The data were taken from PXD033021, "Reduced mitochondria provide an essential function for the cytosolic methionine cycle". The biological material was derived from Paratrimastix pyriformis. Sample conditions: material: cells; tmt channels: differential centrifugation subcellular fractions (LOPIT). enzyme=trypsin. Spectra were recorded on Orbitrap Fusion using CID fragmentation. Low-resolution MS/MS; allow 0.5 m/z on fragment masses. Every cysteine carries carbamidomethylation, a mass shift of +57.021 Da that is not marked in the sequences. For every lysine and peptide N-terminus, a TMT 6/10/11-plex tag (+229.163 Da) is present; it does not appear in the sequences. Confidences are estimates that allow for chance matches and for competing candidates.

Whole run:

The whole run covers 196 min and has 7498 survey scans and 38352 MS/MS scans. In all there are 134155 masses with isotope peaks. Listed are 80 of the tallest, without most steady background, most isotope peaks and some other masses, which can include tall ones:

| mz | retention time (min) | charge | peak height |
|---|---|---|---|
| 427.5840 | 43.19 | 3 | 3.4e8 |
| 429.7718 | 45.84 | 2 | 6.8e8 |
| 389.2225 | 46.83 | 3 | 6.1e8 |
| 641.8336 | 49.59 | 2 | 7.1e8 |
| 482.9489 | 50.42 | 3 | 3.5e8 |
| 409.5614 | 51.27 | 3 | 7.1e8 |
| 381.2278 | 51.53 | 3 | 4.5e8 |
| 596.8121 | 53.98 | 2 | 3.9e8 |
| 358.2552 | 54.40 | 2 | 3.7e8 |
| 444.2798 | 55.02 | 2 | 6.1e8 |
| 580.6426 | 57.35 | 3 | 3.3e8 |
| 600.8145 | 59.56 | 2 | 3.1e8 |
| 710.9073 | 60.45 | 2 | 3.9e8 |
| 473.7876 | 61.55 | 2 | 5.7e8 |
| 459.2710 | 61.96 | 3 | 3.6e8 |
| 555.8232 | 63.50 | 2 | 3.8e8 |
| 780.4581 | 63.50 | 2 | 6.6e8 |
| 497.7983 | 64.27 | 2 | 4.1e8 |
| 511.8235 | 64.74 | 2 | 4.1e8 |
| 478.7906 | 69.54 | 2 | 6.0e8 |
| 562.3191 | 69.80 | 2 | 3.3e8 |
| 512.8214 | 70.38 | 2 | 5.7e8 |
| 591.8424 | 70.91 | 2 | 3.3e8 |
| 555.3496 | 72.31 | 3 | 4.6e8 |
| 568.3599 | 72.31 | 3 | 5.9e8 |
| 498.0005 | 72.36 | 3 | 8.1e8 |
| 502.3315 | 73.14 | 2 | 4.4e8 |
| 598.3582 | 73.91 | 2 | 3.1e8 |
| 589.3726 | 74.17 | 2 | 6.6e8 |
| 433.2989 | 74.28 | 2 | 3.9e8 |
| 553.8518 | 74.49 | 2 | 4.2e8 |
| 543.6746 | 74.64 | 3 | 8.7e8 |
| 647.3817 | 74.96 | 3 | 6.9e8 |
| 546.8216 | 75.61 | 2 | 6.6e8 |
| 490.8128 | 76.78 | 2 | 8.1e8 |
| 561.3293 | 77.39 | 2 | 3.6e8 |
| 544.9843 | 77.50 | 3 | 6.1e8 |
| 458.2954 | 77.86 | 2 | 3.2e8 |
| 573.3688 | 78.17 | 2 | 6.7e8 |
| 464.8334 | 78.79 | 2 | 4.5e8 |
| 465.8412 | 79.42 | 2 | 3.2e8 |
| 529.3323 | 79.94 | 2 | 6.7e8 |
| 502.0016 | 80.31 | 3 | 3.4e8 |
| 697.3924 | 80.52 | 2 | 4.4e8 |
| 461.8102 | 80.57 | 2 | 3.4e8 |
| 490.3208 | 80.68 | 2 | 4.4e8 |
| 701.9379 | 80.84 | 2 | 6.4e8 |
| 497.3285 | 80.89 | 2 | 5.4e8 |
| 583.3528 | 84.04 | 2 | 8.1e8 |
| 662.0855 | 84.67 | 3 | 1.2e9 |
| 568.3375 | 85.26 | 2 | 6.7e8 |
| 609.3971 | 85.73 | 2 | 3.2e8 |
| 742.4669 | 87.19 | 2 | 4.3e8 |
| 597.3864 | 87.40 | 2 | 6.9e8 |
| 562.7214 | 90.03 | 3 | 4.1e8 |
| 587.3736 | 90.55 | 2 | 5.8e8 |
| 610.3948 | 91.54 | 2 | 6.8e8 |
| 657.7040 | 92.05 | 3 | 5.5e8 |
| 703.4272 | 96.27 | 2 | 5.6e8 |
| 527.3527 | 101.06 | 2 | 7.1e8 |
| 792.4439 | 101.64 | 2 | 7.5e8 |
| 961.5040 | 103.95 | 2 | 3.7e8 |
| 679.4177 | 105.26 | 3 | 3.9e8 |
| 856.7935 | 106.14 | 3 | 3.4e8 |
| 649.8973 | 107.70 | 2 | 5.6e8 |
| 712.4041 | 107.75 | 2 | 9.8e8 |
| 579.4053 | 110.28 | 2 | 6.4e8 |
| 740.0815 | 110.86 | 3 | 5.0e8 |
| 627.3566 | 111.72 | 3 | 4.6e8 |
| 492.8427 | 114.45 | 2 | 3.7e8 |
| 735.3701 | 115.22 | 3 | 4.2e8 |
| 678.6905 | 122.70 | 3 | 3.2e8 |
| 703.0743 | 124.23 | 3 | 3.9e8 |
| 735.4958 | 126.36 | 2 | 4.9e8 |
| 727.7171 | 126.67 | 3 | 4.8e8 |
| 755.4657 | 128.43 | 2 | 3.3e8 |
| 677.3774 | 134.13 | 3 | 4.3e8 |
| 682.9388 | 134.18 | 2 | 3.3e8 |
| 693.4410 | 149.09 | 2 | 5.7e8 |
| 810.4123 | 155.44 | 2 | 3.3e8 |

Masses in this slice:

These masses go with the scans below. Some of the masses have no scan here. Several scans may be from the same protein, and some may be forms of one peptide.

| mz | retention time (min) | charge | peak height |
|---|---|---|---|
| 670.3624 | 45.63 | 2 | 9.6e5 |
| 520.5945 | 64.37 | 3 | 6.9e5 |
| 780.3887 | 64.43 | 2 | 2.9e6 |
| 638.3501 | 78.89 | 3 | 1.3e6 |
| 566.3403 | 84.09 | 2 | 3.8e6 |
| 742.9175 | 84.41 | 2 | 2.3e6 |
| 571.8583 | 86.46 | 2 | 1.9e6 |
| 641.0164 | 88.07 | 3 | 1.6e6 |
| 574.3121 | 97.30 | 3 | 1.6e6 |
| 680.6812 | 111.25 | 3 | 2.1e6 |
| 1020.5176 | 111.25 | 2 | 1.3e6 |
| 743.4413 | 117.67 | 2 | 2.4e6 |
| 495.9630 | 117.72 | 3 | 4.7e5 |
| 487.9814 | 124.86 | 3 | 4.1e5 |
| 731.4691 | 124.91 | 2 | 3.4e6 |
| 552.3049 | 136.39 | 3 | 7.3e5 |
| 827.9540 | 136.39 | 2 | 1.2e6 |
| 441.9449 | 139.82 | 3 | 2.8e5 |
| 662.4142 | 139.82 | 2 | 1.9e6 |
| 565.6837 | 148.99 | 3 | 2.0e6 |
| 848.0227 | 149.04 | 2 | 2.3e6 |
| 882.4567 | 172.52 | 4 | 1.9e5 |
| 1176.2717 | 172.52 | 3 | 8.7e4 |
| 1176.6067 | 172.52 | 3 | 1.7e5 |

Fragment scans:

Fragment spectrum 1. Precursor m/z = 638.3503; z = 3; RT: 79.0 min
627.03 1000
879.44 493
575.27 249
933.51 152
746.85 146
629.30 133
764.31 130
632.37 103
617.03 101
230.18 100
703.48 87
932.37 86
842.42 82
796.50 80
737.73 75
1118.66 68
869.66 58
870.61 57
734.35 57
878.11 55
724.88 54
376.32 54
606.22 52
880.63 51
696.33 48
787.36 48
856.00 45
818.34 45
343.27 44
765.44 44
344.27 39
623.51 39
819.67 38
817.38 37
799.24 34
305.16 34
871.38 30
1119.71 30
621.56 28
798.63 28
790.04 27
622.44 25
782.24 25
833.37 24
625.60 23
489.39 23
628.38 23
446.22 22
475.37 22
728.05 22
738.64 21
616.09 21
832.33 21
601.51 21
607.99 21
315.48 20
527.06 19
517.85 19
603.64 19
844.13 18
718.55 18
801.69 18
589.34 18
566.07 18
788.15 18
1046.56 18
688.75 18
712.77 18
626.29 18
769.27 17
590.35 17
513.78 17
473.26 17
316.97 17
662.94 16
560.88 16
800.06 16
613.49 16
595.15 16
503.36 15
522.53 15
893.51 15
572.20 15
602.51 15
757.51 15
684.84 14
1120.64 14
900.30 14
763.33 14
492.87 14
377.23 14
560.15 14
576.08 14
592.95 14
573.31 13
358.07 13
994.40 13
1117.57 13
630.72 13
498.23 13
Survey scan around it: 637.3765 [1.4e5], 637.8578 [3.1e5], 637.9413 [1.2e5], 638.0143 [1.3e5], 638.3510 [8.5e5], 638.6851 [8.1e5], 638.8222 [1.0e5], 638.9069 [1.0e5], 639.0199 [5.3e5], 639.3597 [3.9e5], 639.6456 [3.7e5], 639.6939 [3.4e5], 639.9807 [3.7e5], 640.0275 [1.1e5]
Ions assigned:
mz,ion
764.31,y_6
879.44,y_7
734.35,y_11++
446.22,b_2
575.27,b_7++
696.33,b_9++
746.85,b_10++
796.50,b_11++
305.16,y_2-NH3
475.37,a_3
632.37,precursor-H2O+++
765.44,y_6 isotope
880.63,y_7 isotope
Proposed sequence: SEGSSKDELTVFR (90%)

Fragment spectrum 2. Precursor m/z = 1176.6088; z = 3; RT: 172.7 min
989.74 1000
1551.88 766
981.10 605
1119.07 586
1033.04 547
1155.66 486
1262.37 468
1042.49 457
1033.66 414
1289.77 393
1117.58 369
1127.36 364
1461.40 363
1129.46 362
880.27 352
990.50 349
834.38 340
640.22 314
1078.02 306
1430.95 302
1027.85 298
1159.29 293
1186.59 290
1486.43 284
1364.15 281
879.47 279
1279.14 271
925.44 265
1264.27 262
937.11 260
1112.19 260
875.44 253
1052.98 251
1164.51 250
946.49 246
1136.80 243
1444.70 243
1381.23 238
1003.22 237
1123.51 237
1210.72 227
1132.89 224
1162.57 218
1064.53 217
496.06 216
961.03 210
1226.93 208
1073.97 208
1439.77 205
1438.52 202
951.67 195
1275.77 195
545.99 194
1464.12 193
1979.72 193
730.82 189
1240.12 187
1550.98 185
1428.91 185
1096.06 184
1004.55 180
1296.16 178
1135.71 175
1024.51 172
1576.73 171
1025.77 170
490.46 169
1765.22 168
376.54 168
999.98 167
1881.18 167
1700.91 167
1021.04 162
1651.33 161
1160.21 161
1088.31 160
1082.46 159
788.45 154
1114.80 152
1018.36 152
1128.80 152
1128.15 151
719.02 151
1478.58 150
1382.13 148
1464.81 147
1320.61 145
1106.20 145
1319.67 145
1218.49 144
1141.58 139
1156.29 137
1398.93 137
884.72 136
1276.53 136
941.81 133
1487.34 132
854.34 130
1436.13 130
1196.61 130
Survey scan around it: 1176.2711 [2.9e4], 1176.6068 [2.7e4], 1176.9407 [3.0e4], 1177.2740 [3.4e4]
Ions assigned:
mz,ion
925.44,y_5
1319.67,y_9
1196.61,y_19++
1381.23,y_23++
490.46,b_2
879.47,b_5
1135.71,b_8
1550.98,b_12
1438.52,b_24++
1576.73,b_26++
1117.58,b_8-H2O
1320.61,y_9 isotope
Proposed sequence: FLYLLAGQCPASPDNESDPLPSCLLYK via the M+1 peak (40%); alternatively FLYLLAGQCPASPDN(deam)ESDPLPSCLLYK (5%)
Deamidation and a 13C precursor both add about 1 Da.

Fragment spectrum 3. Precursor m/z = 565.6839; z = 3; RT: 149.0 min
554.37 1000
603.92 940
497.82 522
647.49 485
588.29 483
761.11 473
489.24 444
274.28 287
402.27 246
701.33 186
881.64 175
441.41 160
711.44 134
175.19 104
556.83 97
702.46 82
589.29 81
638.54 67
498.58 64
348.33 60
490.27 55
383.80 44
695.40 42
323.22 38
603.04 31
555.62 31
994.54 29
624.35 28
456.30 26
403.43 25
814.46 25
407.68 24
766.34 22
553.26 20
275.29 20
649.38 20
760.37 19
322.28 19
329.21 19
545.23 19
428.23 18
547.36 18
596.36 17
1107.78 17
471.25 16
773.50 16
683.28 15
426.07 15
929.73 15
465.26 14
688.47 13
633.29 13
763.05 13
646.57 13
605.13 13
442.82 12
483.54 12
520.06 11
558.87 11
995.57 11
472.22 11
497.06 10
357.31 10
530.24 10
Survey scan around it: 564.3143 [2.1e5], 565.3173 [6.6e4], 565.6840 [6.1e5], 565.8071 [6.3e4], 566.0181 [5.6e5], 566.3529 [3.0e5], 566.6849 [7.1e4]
Ions assigned:
mz,ion
175.19,y_1
274.28,y_2
402.27,y_3
489.24,y_4
588.29,y_5
701.33,y_6
814.46,y_7
407.68,y_7++
456.30,b_2
553.26,b_3
624.35,b_4
695.40,b_5
348.33,b_5++
766.34,b_6
383.80,b_6++
881.64,b_7
441.41,b_7++
994.54,b_8
497.82,b_8++
554.37,b_9++
603.92,b_10++
647.49,b_11++
711.44,b_12++
761.11,b_13++
638.54,b_11-H2O++
403.43,y_3 isotope
490.27,y_4 isotope
589.29,y_5 isotope
702.46,y_6 isotope
995.57,b_8 isotope
Proposed sequence: LLPAAADLLVSQVR (99%)

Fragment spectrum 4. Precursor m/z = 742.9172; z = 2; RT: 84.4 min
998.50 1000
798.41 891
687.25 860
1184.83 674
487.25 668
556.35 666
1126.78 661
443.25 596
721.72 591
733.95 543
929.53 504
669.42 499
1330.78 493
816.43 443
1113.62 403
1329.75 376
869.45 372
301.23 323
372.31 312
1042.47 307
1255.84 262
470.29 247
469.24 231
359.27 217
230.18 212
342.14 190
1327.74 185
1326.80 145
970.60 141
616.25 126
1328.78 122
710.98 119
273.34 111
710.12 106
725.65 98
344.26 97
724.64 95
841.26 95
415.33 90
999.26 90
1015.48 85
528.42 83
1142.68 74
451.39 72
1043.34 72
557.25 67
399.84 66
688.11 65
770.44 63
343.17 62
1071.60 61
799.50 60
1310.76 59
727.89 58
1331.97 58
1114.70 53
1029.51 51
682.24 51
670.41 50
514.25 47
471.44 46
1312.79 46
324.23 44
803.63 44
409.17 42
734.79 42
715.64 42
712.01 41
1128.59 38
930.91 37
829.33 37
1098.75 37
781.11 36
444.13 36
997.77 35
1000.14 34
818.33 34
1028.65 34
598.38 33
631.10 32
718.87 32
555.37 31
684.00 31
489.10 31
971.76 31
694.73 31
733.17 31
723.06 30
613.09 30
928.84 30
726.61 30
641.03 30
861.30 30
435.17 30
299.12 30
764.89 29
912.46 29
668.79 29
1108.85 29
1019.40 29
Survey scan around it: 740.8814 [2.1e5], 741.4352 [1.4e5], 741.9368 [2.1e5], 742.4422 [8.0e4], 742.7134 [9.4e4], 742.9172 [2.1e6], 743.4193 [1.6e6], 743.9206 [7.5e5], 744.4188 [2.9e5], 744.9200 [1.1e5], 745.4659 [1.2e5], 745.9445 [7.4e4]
Ions assigned:
mz,ion
929.53,y_9
1184.83,y_12
301.23,b_1
556.35,b_4
970.60,b_8
1142.68,b_10
1310.76,b_12
555.37,y_6-NH3
912.46,y_9-NH3
273.34,a_1
528.42,a_4
733.95,precursor-H2O++
557.25,b_4 isotope
971.76,b_8 isotope
Proposed sequence: ALAAEEVGTAPAR (40%); alternatively AALAEEVGTAPAR (10%)
These differ by one swap of neighbours.

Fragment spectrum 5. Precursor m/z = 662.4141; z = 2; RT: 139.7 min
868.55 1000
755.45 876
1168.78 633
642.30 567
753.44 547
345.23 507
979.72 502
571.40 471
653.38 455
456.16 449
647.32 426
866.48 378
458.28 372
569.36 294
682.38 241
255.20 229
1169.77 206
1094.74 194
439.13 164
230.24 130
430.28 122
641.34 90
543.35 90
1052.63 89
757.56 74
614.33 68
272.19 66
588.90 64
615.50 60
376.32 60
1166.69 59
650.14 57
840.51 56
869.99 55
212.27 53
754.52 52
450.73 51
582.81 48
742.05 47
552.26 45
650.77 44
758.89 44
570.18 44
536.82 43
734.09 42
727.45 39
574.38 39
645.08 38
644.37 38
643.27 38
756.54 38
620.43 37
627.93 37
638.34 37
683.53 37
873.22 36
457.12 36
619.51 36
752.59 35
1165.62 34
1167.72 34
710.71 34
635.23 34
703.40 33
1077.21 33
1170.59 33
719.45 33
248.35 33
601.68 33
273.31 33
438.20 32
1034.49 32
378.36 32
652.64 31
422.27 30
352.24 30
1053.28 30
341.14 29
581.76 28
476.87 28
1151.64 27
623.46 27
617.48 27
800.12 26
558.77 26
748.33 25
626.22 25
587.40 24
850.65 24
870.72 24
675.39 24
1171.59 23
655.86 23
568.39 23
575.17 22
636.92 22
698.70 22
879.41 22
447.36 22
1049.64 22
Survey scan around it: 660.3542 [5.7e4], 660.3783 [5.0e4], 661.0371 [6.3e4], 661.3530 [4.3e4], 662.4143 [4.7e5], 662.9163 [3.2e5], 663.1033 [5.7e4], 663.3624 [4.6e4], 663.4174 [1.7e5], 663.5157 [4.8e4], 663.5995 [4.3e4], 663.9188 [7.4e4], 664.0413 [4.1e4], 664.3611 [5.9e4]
Ions assigned:
mz,ion
272.19,y_2
456.16,y_4
569.36,y_5
682.38,y_6
753.44,y_7
866.48,y_8
979.72,y_9
345.23,b_1
458.28,b_2
571.40,b_3
642.30,b_4
755.45,b_5
868.55,b_6
1052.63,b_8
255.20,y_2-NH3
341.14,y_3-H2O
438.20,y_4-H2O
439.13,y_4-NH3
552.26,y_5-NH3
430.28,a_2
543.35,a_3
653.38,precursor-H2O++
457.12,y_4 isotope
570.18,y_5 isotope
643.27,b_4 isotope
683.53,y_6 isotope
754.52,y_7 isotope
756.54,b_5 isotope
Proposed sequence: DLLALLPSPR (99%)

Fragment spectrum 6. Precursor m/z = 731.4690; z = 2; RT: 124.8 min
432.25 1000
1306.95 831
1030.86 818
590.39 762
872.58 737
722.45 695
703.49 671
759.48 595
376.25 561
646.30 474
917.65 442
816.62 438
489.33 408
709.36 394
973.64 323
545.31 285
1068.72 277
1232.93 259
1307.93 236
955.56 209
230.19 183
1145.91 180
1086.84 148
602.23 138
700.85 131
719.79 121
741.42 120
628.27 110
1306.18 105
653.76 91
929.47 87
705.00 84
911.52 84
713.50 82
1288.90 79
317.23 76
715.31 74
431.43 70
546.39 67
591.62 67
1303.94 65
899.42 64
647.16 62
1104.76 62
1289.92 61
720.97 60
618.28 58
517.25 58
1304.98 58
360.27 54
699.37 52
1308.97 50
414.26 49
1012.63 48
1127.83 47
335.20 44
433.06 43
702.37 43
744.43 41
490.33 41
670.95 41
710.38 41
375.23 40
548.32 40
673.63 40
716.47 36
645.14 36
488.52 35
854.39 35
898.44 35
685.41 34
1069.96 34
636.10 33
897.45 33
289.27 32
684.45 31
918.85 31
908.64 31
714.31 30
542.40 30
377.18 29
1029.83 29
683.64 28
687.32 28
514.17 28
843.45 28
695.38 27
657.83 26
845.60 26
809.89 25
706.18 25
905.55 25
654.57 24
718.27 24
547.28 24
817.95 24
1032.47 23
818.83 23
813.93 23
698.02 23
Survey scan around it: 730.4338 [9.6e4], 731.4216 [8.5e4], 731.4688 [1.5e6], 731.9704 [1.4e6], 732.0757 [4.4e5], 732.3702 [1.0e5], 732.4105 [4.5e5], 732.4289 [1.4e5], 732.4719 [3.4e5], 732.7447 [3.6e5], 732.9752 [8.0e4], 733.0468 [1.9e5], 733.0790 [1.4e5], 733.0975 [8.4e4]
Ions assigned:
mz,ion
376.25,y_1
489.33,y_2
590.39,y_3
703.49,y_4
816.62,y_5
917.65,y_6
1030.86,y_7
1145.91,y_8
317.23,b_1
432.25,b_2
545.31,b_3
646.30,b_4
759.48,b_5
872.58,b_6
973.64,b_7
1086.84,b_8
1127.83,y_8-H2O
414.26,b_2-H2O
628.27,b_4-H2O
741.42,b_5-H2O
955.56,b_7-H2O
1068.72,b_8-H2O
289.27,a_1
517.25,a_3
722.45,precursor-H2O++
377.18,y_1 isotope
433.06,b_2 isotope
490.33,y_2 isotope
546.39,b_3 isotope
647.16,b_4 isotope
918.85,y_6 isotope
Proposed sequence: SDLTLLTLK (99%)

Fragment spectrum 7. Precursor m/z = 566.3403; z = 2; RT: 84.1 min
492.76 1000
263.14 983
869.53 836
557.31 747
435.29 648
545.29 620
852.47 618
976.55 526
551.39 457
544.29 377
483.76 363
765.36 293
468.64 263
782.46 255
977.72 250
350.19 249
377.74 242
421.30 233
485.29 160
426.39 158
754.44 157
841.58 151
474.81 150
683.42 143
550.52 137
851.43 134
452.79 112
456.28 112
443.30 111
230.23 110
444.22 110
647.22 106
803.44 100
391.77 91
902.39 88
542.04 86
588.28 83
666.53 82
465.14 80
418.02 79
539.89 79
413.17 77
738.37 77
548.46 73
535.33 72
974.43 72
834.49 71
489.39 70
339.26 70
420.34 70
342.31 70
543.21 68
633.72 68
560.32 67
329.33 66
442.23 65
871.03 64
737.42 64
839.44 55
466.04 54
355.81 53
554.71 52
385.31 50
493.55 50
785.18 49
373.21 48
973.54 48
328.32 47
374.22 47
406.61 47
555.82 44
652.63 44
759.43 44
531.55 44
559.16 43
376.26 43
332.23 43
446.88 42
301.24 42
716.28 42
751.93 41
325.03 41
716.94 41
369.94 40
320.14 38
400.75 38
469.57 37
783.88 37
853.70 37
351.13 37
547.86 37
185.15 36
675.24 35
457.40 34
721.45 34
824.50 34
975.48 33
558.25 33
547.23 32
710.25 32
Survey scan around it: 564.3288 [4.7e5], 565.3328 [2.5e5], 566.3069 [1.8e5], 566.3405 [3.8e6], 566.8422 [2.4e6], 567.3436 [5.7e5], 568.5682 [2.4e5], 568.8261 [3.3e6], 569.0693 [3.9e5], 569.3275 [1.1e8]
Ions assigned:
mz,ion
263.14,y_2
350.19,y_3
647.22,y_6
803.44,y_7
329.33,b_1
485.29,b_2
683.42,b_4
782.46,b_5
391.77,b_5++
869.53,b_6
435.29,b_6++
483.76,b_7++
851.43,b_6-H2O
852.47,b_6-NH3
301.24,a_1
841.58,a_6
557.31,precursor-H2O++
351.13,y_3 isotope
Proposed sequence: VRPTVSPF (99%)

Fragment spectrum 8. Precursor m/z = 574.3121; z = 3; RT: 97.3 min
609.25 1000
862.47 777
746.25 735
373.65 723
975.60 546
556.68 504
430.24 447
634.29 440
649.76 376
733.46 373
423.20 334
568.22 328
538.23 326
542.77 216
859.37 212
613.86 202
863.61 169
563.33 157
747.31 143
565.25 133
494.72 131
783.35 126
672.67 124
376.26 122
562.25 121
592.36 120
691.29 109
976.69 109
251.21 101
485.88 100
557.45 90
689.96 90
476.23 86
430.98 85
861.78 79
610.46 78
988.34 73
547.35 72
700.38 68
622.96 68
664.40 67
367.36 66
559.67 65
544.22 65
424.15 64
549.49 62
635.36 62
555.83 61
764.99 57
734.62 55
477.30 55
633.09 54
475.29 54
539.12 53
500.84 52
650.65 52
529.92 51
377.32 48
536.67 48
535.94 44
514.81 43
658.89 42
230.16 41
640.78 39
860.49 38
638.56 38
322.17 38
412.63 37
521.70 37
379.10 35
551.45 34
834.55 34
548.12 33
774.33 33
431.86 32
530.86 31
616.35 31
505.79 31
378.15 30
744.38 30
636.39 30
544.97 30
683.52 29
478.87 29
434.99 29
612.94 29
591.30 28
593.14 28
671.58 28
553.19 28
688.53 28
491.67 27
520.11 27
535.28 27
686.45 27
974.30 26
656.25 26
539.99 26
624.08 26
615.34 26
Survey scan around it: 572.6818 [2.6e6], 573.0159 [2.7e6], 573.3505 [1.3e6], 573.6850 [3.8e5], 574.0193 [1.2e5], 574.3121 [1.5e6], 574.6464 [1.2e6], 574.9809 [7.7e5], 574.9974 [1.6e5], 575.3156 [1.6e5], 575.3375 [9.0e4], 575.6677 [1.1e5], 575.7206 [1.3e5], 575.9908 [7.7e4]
Ions assigned:
mz,ion
322.17,y_2
423.20,y_3
538.23,y_4
609.25,y_5
746.25,y_6
373.65,y_6++
859.37,y_7
430.24,y_7++
494.72,y_8++
544.22,y_9++
689.96,y_12++
563.33,b_3
634.29,b_4
733.46,b_5
862.47,b_6
975.60,b_7
556.68,b_8++
592.36,b_9++
649.76,b_10++
700.38,b_11++
591.30,y_5-H2O
485.88,y_8-H2O++
616.35,b_4-H2O
691.29,b_11-H2O++
568.22,precursor-H2O+++
424.15,y_3 isotope
539.12,y_4 isotope
635.36,b_4 isotope
734.62,b_5 isotope
747.31,y_6 isotope
860.49,y_7 isotope
863.61,b_6 isotope
976.69,b_7 isotope
Proposed sequence: IGYAVELHADTFR (99%)

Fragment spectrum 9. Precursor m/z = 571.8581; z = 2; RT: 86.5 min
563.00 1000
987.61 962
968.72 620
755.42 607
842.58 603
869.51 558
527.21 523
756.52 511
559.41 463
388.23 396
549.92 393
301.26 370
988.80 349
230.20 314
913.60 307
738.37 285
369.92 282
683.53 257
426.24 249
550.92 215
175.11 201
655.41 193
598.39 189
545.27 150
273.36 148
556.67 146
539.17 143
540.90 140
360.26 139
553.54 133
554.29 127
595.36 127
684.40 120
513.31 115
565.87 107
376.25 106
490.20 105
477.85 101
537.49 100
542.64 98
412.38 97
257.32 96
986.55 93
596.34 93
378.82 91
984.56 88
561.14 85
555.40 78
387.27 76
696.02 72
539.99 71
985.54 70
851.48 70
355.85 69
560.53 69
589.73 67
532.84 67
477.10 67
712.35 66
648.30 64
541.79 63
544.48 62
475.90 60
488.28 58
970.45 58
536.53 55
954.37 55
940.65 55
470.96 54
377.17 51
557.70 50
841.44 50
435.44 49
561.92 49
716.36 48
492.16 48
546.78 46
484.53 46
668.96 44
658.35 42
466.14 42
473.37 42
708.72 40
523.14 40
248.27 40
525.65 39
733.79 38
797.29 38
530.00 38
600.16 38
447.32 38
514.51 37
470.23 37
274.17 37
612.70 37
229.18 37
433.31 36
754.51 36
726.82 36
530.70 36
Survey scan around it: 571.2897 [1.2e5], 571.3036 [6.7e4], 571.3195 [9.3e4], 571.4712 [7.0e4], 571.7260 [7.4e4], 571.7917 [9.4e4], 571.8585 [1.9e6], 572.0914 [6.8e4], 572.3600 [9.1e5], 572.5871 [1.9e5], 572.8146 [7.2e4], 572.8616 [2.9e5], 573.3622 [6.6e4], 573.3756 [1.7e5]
Ions assigned:
mz,ion
175.11,y_1
274.17,y_2
387.27,y_3
488.28,y_4
545.27,y_5
658.35,y_6
755.42,y_7
842.58,y_8
301.26,b_1
388.23,b_2
598.39,b_4
655.41,b_5
869.51,b_7
968.72,b_8
470.23,y_4-H2O
851.48,b_7-H2O
360.26,a_2
940.65,a_8
273.36,y_5++ or a_1
738.37,b_6-H2O or y_7-NH3
563.00,precursor-H2O++
Proposed sequence: ASPLGTLVR (99%)

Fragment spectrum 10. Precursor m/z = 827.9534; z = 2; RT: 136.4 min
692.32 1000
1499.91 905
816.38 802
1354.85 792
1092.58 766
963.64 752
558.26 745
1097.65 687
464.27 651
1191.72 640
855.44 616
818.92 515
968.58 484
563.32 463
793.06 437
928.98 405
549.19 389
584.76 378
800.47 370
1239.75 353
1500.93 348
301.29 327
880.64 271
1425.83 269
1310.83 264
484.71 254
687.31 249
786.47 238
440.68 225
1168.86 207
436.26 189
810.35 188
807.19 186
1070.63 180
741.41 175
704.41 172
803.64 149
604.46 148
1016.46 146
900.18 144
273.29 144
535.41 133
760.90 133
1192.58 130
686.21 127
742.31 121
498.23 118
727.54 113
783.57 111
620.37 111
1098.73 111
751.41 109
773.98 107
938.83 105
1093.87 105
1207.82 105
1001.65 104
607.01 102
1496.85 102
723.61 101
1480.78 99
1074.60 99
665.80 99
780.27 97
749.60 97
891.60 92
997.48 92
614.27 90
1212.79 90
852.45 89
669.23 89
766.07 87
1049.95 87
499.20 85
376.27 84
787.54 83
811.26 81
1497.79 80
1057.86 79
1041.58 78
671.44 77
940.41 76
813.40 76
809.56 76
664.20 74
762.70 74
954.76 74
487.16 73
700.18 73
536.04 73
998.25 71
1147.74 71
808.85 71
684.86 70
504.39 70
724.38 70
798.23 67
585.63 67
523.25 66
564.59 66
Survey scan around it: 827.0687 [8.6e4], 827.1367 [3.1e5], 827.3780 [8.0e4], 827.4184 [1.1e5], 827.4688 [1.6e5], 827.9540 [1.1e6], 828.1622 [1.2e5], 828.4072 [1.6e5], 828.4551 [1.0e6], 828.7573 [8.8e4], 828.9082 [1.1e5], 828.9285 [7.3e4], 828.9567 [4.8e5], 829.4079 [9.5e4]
Ions assigned:
mz,ion
487.16,y_5
558.26,y_6
687.31,y_7
800.47,y_8
963.64,y_9
1092.58,y_10
1191.72,y_11
1354.85,y_12
301.29,b_1
464.27,b_2
563.32,b_3
692.32,b_4
855.44,b_5
968.58,b_6
1097.65,b_7
1168.86,b_8
1239.75,b_9
1310.83,b_10
1480.78,b_12
783.57,y_8-NH3
1074.60,y_10-H2O
273.29,a_1
436.26,a_2
535.41,a_3
818.92,precursor-H2O++
1098.73,b_7 isotope
1192.58,y_11 isotope
Proposed sequence: AYVEYLEAAALGR (99%)

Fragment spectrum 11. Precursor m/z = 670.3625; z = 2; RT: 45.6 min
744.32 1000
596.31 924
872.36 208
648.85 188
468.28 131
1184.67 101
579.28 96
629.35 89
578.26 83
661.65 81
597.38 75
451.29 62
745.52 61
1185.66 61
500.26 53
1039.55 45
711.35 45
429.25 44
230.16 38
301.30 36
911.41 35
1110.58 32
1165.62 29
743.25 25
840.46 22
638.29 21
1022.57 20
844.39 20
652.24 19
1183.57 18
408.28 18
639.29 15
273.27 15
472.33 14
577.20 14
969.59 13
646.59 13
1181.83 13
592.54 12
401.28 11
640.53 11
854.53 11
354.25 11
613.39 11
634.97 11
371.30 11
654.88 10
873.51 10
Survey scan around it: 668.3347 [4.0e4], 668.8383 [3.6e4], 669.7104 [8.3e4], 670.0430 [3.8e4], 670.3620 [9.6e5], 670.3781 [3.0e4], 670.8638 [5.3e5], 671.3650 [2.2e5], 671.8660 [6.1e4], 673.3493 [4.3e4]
Ions assigned:
mz,ion
468.28,y_4
596.31,y_5
711.35,y_6
840.46,y_7
911.41,y_8
1039.55,y_9
301.30,b_1
429.25,b_2
500.26,b_3
629.35,b_4
744.32,b_5
872.36,b_6
1165.62,b_9
451.29,y_4-NH3
578.26,y_5-H2O
579.28,y_5-NH3
1022.57,y_9-NH3
401.28,a_2
472.33,a_3
661.65,precursor-H2O++
597.38,y_5 isotope
873.51,b_6 isotope
Proposed sequence: AQAEDQPPVR (99%)

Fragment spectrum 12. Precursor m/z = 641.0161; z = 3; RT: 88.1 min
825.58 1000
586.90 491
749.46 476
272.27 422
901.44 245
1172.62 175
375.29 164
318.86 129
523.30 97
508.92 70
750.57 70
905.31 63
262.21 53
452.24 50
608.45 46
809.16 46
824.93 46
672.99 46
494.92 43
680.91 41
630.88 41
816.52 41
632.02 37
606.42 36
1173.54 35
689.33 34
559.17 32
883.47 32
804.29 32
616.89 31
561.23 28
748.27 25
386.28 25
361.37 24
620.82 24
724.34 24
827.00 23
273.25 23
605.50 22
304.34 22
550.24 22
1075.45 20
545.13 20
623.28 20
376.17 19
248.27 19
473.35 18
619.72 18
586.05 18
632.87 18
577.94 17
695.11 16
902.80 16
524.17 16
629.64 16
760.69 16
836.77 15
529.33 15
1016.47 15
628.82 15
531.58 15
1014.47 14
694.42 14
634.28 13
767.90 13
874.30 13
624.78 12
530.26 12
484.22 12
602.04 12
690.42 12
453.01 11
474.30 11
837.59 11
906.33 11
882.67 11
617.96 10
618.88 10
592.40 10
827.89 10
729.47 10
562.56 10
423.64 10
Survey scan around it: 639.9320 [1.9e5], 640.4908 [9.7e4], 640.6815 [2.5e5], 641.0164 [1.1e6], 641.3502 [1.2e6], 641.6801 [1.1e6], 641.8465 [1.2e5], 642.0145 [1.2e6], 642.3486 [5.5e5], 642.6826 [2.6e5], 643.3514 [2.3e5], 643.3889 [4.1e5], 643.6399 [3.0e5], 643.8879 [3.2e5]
Ions assigned:
mz,ion
272.27,y_2
561.23,y_5
689.33,y_6
804.29,y_7
905.31,y_8
1075.45,y_10
1172.62,y_11
586.90,y_11++
386.28,b_2
523.30,b_3
262.21,b_3++
318.86,b_4++
749.46,b_5
375.29,b_5++
452.24,b_7++
508.92,b_8++
616.89,b_10++
680.91,b_11++
724.34,b_12++
825.58,b_14++
524.17,b_3 isotope
690.42,y_6 isotope
750.57,b_5 isotope
906.33,y_8 isotope
1173.54,y_11 isotope
Proposed sequence: GVHLLPGITDQSSDPR (99%)

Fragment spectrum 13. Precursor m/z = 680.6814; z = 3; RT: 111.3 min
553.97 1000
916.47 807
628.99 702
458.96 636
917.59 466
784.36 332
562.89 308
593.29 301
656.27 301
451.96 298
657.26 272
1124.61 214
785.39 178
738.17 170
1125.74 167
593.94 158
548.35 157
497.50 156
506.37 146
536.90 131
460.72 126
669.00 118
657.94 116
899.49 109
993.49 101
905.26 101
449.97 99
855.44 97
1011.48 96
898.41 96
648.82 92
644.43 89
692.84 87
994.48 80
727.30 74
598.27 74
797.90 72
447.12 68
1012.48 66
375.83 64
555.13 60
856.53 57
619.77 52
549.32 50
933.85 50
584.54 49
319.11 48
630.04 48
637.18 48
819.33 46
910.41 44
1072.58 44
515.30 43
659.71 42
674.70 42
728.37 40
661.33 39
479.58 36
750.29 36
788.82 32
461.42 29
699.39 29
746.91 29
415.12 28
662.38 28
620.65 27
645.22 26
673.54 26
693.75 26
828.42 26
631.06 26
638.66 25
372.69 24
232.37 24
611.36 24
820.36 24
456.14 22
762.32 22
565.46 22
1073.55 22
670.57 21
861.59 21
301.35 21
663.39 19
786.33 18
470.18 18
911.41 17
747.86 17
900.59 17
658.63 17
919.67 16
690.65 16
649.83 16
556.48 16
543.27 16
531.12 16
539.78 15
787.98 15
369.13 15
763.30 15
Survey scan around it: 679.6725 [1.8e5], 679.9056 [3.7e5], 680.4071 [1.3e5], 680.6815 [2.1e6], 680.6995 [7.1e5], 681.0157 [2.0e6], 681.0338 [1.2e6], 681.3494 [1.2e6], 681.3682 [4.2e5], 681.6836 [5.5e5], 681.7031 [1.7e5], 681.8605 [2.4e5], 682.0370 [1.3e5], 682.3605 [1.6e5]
Ions assigned:
mz,ion
548.35,y_5
661.33,y_6
762.32,y_7
916.47,y_9
458.96,y_9++
515.30,y_10++
750.29,b_4
910.41,b_5
1011.48,b_6
1124.61,b_7
562.89,b_7++
905.26,b_14++
644.43,y_6-NH3
899.49,y_9-NH3
449.97,y_9-H2O++
993.49,b_6-H2O
738.17,b_11-H2O++
506.37,y_10-H2O++ or b_6++
549.32,y_5 isotope
900.59,y_9-NH3 isotope
911.41,b_5 isotope
917.59,y_9 isotope
994.48,b_6-H2O isotope
1012.48,b_6 isotope
1125.74,b_7 isotope
Proposed sequence: DYELCTLPGTLTQSGR (99%)

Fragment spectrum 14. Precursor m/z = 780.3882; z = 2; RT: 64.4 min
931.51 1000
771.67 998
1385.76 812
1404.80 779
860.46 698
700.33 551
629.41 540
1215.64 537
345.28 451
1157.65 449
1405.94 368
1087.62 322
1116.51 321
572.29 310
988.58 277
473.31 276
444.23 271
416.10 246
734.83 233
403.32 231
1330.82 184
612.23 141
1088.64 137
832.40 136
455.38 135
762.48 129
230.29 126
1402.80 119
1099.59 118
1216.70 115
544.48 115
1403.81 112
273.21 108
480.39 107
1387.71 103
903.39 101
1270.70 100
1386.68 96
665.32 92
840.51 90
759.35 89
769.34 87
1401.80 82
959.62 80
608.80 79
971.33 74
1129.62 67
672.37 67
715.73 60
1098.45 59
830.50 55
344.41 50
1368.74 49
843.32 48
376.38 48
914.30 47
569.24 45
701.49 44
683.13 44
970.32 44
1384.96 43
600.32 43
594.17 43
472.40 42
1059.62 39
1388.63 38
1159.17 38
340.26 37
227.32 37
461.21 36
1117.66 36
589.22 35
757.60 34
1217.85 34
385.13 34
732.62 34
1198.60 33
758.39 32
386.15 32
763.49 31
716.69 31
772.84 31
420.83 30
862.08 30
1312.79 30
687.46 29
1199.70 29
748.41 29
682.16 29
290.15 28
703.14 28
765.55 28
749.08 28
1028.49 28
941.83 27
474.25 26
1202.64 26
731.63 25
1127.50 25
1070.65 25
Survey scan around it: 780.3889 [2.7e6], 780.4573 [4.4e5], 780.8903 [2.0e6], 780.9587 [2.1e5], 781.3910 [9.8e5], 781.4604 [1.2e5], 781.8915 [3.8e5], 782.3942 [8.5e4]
Ions assigned:
mz,ion
290.15,y_2
403.32,y_3
629.41,y_5
700.33,y_6
860.46,y_7
988.58,y_8
1116.51,y_9
1215.64,y_10
345.28,b_1
444.23,b_2
572.29,b_3
931.51,b_6
1028.49,b_7
1157.65,b_8
1270.70,b_9
1385.76,b_10
273.21,y_2-NH3
1099.59,y_9-NH3
1198.60,y_10-NH3
1368.74,b_10-NH3
544.48,a_3
672.37,a_4
1129.62,a_8
771.67,precursor-H2O++
701.49,y_6 isotope
1117.66,y_9 isotope
1199.70,y_10-NH3 isotope
1216.70,y_10 isotope
1386.68,b_10 isotope
Proposed sequence: DVQQCAPEIDR (99%)

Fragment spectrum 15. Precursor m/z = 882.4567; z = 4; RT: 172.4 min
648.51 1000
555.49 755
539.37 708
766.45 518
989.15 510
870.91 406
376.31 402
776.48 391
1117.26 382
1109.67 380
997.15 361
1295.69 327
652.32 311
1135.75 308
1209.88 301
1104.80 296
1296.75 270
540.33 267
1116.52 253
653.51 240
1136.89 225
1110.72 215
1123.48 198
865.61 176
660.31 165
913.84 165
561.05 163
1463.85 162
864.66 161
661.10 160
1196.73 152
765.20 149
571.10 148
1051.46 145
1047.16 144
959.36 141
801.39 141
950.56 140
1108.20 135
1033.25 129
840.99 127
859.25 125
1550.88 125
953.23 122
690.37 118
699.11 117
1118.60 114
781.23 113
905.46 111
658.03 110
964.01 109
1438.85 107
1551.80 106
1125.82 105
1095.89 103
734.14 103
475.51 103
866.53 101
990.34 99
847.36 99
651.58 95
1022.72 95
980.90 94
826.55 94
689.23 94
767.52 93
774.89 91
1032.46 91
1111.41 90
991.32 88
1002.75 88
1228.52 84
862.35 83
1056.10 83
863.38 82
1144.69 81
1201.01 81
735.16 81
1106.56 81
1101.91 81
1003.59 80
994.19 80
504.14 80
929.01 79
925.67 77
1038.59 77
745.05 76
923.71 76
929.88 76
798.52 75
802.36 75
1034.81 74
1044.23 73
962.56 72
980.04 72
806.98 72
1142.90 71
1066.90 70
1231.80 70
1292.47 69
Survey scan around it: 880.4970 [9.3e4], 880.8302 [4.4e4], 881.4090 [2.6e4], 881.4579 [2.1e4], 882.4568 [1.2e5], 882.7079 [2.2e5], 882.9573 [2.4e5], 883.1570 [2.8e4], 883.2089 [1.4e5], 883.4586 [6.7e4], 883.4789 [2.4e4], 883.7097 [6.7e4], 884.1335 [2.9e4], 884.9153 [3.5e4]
Ions assigned:
mz,ion
376.31,y_1
539.37,y_2
652.32,y_3
925.67,y_5
1109.67,y_7
555.49,y_7++
989.15,y_15++
1032.46,y_16++
1116.52,y_18++
1196.73,y_19++
766.45,b_4
950.56,b_6
1135.75,b_8
1295.69,b_9
648.51,b_9++
1463.85,b_11
1550.88,b_12
1047.16,b_17++
1104.80,b_18++
1209.88,b_20++
980.04,y_15-H2O++
540.33,y_2 isotope
767.52,b_4 isotope
1110.72,y_7 isotope
1136.89,b_8 isotope
1296.75,b_9 isotope
1551.80,b_12 isotope
Proposed sequence: FLYLLAGQCPASPDNESDPLPSCLLYK (99%)

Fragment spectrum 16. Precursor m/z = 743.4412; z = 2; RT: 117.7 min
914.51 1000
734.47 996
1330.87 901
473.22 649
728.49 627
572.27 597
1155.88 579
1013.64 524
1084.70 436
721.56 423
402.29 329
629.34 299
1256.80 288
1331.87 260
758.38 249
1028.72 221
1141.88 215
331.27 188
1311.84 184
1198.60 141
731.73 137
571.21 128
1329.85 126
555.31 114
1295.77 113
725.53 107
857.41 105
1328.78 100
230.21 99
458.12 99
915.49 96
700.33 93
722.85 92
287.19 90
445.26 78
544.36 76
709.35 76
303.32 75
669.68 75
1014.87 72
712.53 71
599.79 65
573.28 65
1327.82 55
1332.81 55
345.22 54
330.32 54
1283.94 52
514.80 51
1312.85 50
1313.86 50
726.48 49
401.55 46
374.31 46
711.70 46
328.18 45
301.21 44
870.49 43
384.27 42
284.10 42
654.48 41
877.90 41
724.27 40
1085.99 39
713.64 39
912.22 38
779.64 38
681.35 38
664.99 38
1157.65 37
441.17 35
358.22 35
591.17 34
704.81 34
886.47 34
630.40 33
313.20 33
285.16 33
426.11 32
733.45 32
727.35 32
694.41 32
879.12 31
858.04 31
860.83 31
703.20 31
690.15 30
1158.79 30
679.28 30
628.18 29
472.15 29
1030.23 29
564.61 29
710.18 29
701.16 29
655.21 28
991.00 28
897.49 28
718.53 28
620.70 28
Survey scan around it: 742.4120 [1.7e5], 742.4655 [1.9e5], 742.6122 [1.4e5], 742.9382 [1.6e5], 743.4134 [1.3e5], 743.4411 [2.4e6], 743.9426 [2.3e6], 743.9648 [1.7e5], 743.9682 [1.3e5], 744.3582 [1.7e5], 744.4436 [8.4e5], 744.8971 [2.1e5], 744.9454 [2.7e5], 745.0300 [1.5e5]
Ions assigned:
mz,ion
345.22,y_3
758.38,y_6
857.41,y_7
914.51,y_8
1013.64,y_9
1084.70,y_10
1155.88,y_11
331.27,b_1
402.29,b_2
473.22,b_3
629.34,b_5
728.49,b_6
1028.72,b_8
1141.88,b_9
1198.60,b_10
1311.84,b_11
384.27,b_2-H2O
303.32,a_1
374.31,a_2
445.26,a_3
544.36,a_4
458.12,y_4 or y_8++
555.31,y_5-NH3 or b_4-NH3
572.27,y_5 or b_4
734.47,precursor-H2O++
630.40,b_5 isotope
915.49,y_8 isotope
1312.85,b_11 isotope
Proposed sequence: TAAVGVWNLGLR (99%)

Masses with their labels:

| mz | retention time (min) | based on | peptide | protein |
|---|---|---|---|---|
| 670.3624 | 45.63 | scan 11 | AQAEDQPPVR | HECT E3 ubiquitin ligase (A0ABQ8UTH5) |
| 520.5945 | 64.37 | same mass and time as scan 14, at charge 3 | DVQQCAPEIDR | HECT E3 ubiquitin ligase (A0ABQ8UTH5) |
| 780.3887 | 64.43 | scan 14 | DVQQCAPEIDR | HECT E3 ubiquitin ligase (A0ABQ8UTH5) |
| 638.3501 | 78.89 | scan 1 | SEGSSKDELTVFR | HECT E3 ubiquitin ligase (A0ABQ8UTH5) |
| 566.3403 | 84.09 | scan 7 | VRPTVSPF | HECT E3 ubiquitin ligase (A0ABQ8UTH5) |
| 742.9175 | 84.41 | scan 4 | ALAAEEVGTAPAR (only a guess) | HECT E3 ubiquitin ligase (A0ABQ8UTH5), if the peptide is right |
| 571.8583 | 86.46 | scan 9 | ASPLGTLVR | HECT E3 ubiquitin ligase (A0ABQ8UTH5) |
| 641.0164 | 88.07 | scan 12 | GVHLLPGITDQSSDPR | HECT E3 ubiquitin ligase (A0ABQ8UTH5) |
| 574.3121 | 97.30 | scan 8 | IGYAVELHADTFR | HECT E3 ubiquitin ligase (A0ABQ8UTH5) |
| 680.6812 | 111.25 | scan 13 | DYELCTLPGTLTQSGR | HECT E3 ubiquitin ligase (A0ABQ8UTH5) |
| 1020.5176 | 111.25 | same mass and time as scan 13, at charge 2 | DYELCTLPGTLTQSGR | HECT E3 ubiquitin ligase (A0ABQ8UTH5) |
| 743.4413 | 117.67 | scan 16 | TAAVGVWNLGLR | HECT E3 ubiquitin ligase (A0ABQ8UTH5) |
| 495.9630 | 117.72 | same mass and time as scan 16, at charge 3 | TAAVGVWNLGLR | HECT E3 ubiquitin ligase (A0ABQ8UTH5) |
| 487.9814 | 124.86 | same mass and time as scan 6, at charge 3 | SDLTLLTLK | HECT E3 ubiquitin ligase (A0ABQ8UTH5) |
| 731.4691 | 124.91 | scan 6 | SDLTLLTLK | HECT E3 ubiquitin ligase (A0ABQ8UTH5) |
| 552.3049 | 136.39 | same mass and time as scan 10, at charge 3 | AYVEYLEAAALGR | HECT E3 ubiquitin ligase (A0ABQ8UTH5) |
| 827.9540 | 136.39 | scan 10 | AYVEYLEAAALGR | HECT E3 ubiquitin ligase (A0ABQ8UTH5) |
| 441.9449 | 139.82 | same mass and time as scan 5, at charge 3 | DLLALLPSPR | HECT E3 ubiquitin ligase (A0ABQ8UTH5) |
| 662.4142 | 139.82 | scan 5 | DLLALLPSPR | HECT E3 ubiquitin ligase (A0ABQ8UTH5) |
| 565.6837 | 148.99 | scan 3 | LLPAAADLLVSQVR | HECT E3 ubiquitin ligase (A0ABQ8UTH5) |
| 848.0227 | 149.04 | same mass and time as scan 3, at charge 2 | LLPAAADLLVSQVR | HECT E3 ubiquitin ligase (A0ABQ8UTH5) |
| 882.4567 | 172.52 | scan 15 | FLYLLAGQCPASPDNESDPLPSCLLYK | HECT E3 ubiquitin ligase (A0ABQ8UTH5) |
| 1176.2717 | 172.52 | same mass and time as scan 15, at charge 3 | FLYLLAGQCPASPDNESDPLPSCLLYK | HECT E3 ubiquitin ligase (A0ABQ8UTH5) |
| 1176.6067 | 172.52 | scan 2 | FLYLLAGQCPASPDNESDPLPSCLLYK via the M+1 peak (only a guess) | HECT E3 ubiquitin ligase (A0ABQ8UTH5), if the peptide is right |

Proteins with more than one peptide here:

- Scans 1, 3, 5, 6, 7, 8, 9, 10, 11, 12, 13, 14, 15 and 16: 14 peptides of HECT E3 ubiquitin ligase (PAPYR_1323, A0ABQ8UTH5). These scans cover residues 74-81, 126-134, 238-253, 393-419, 655-667, 991-999, 1235-1250, 1718-1727, 1815-1826, 2266-2279, 2344-2354, 2368-2377, 2577-2589 and 2669-2681 of its 5162 residues. Scans 2 and 4 may belong here too.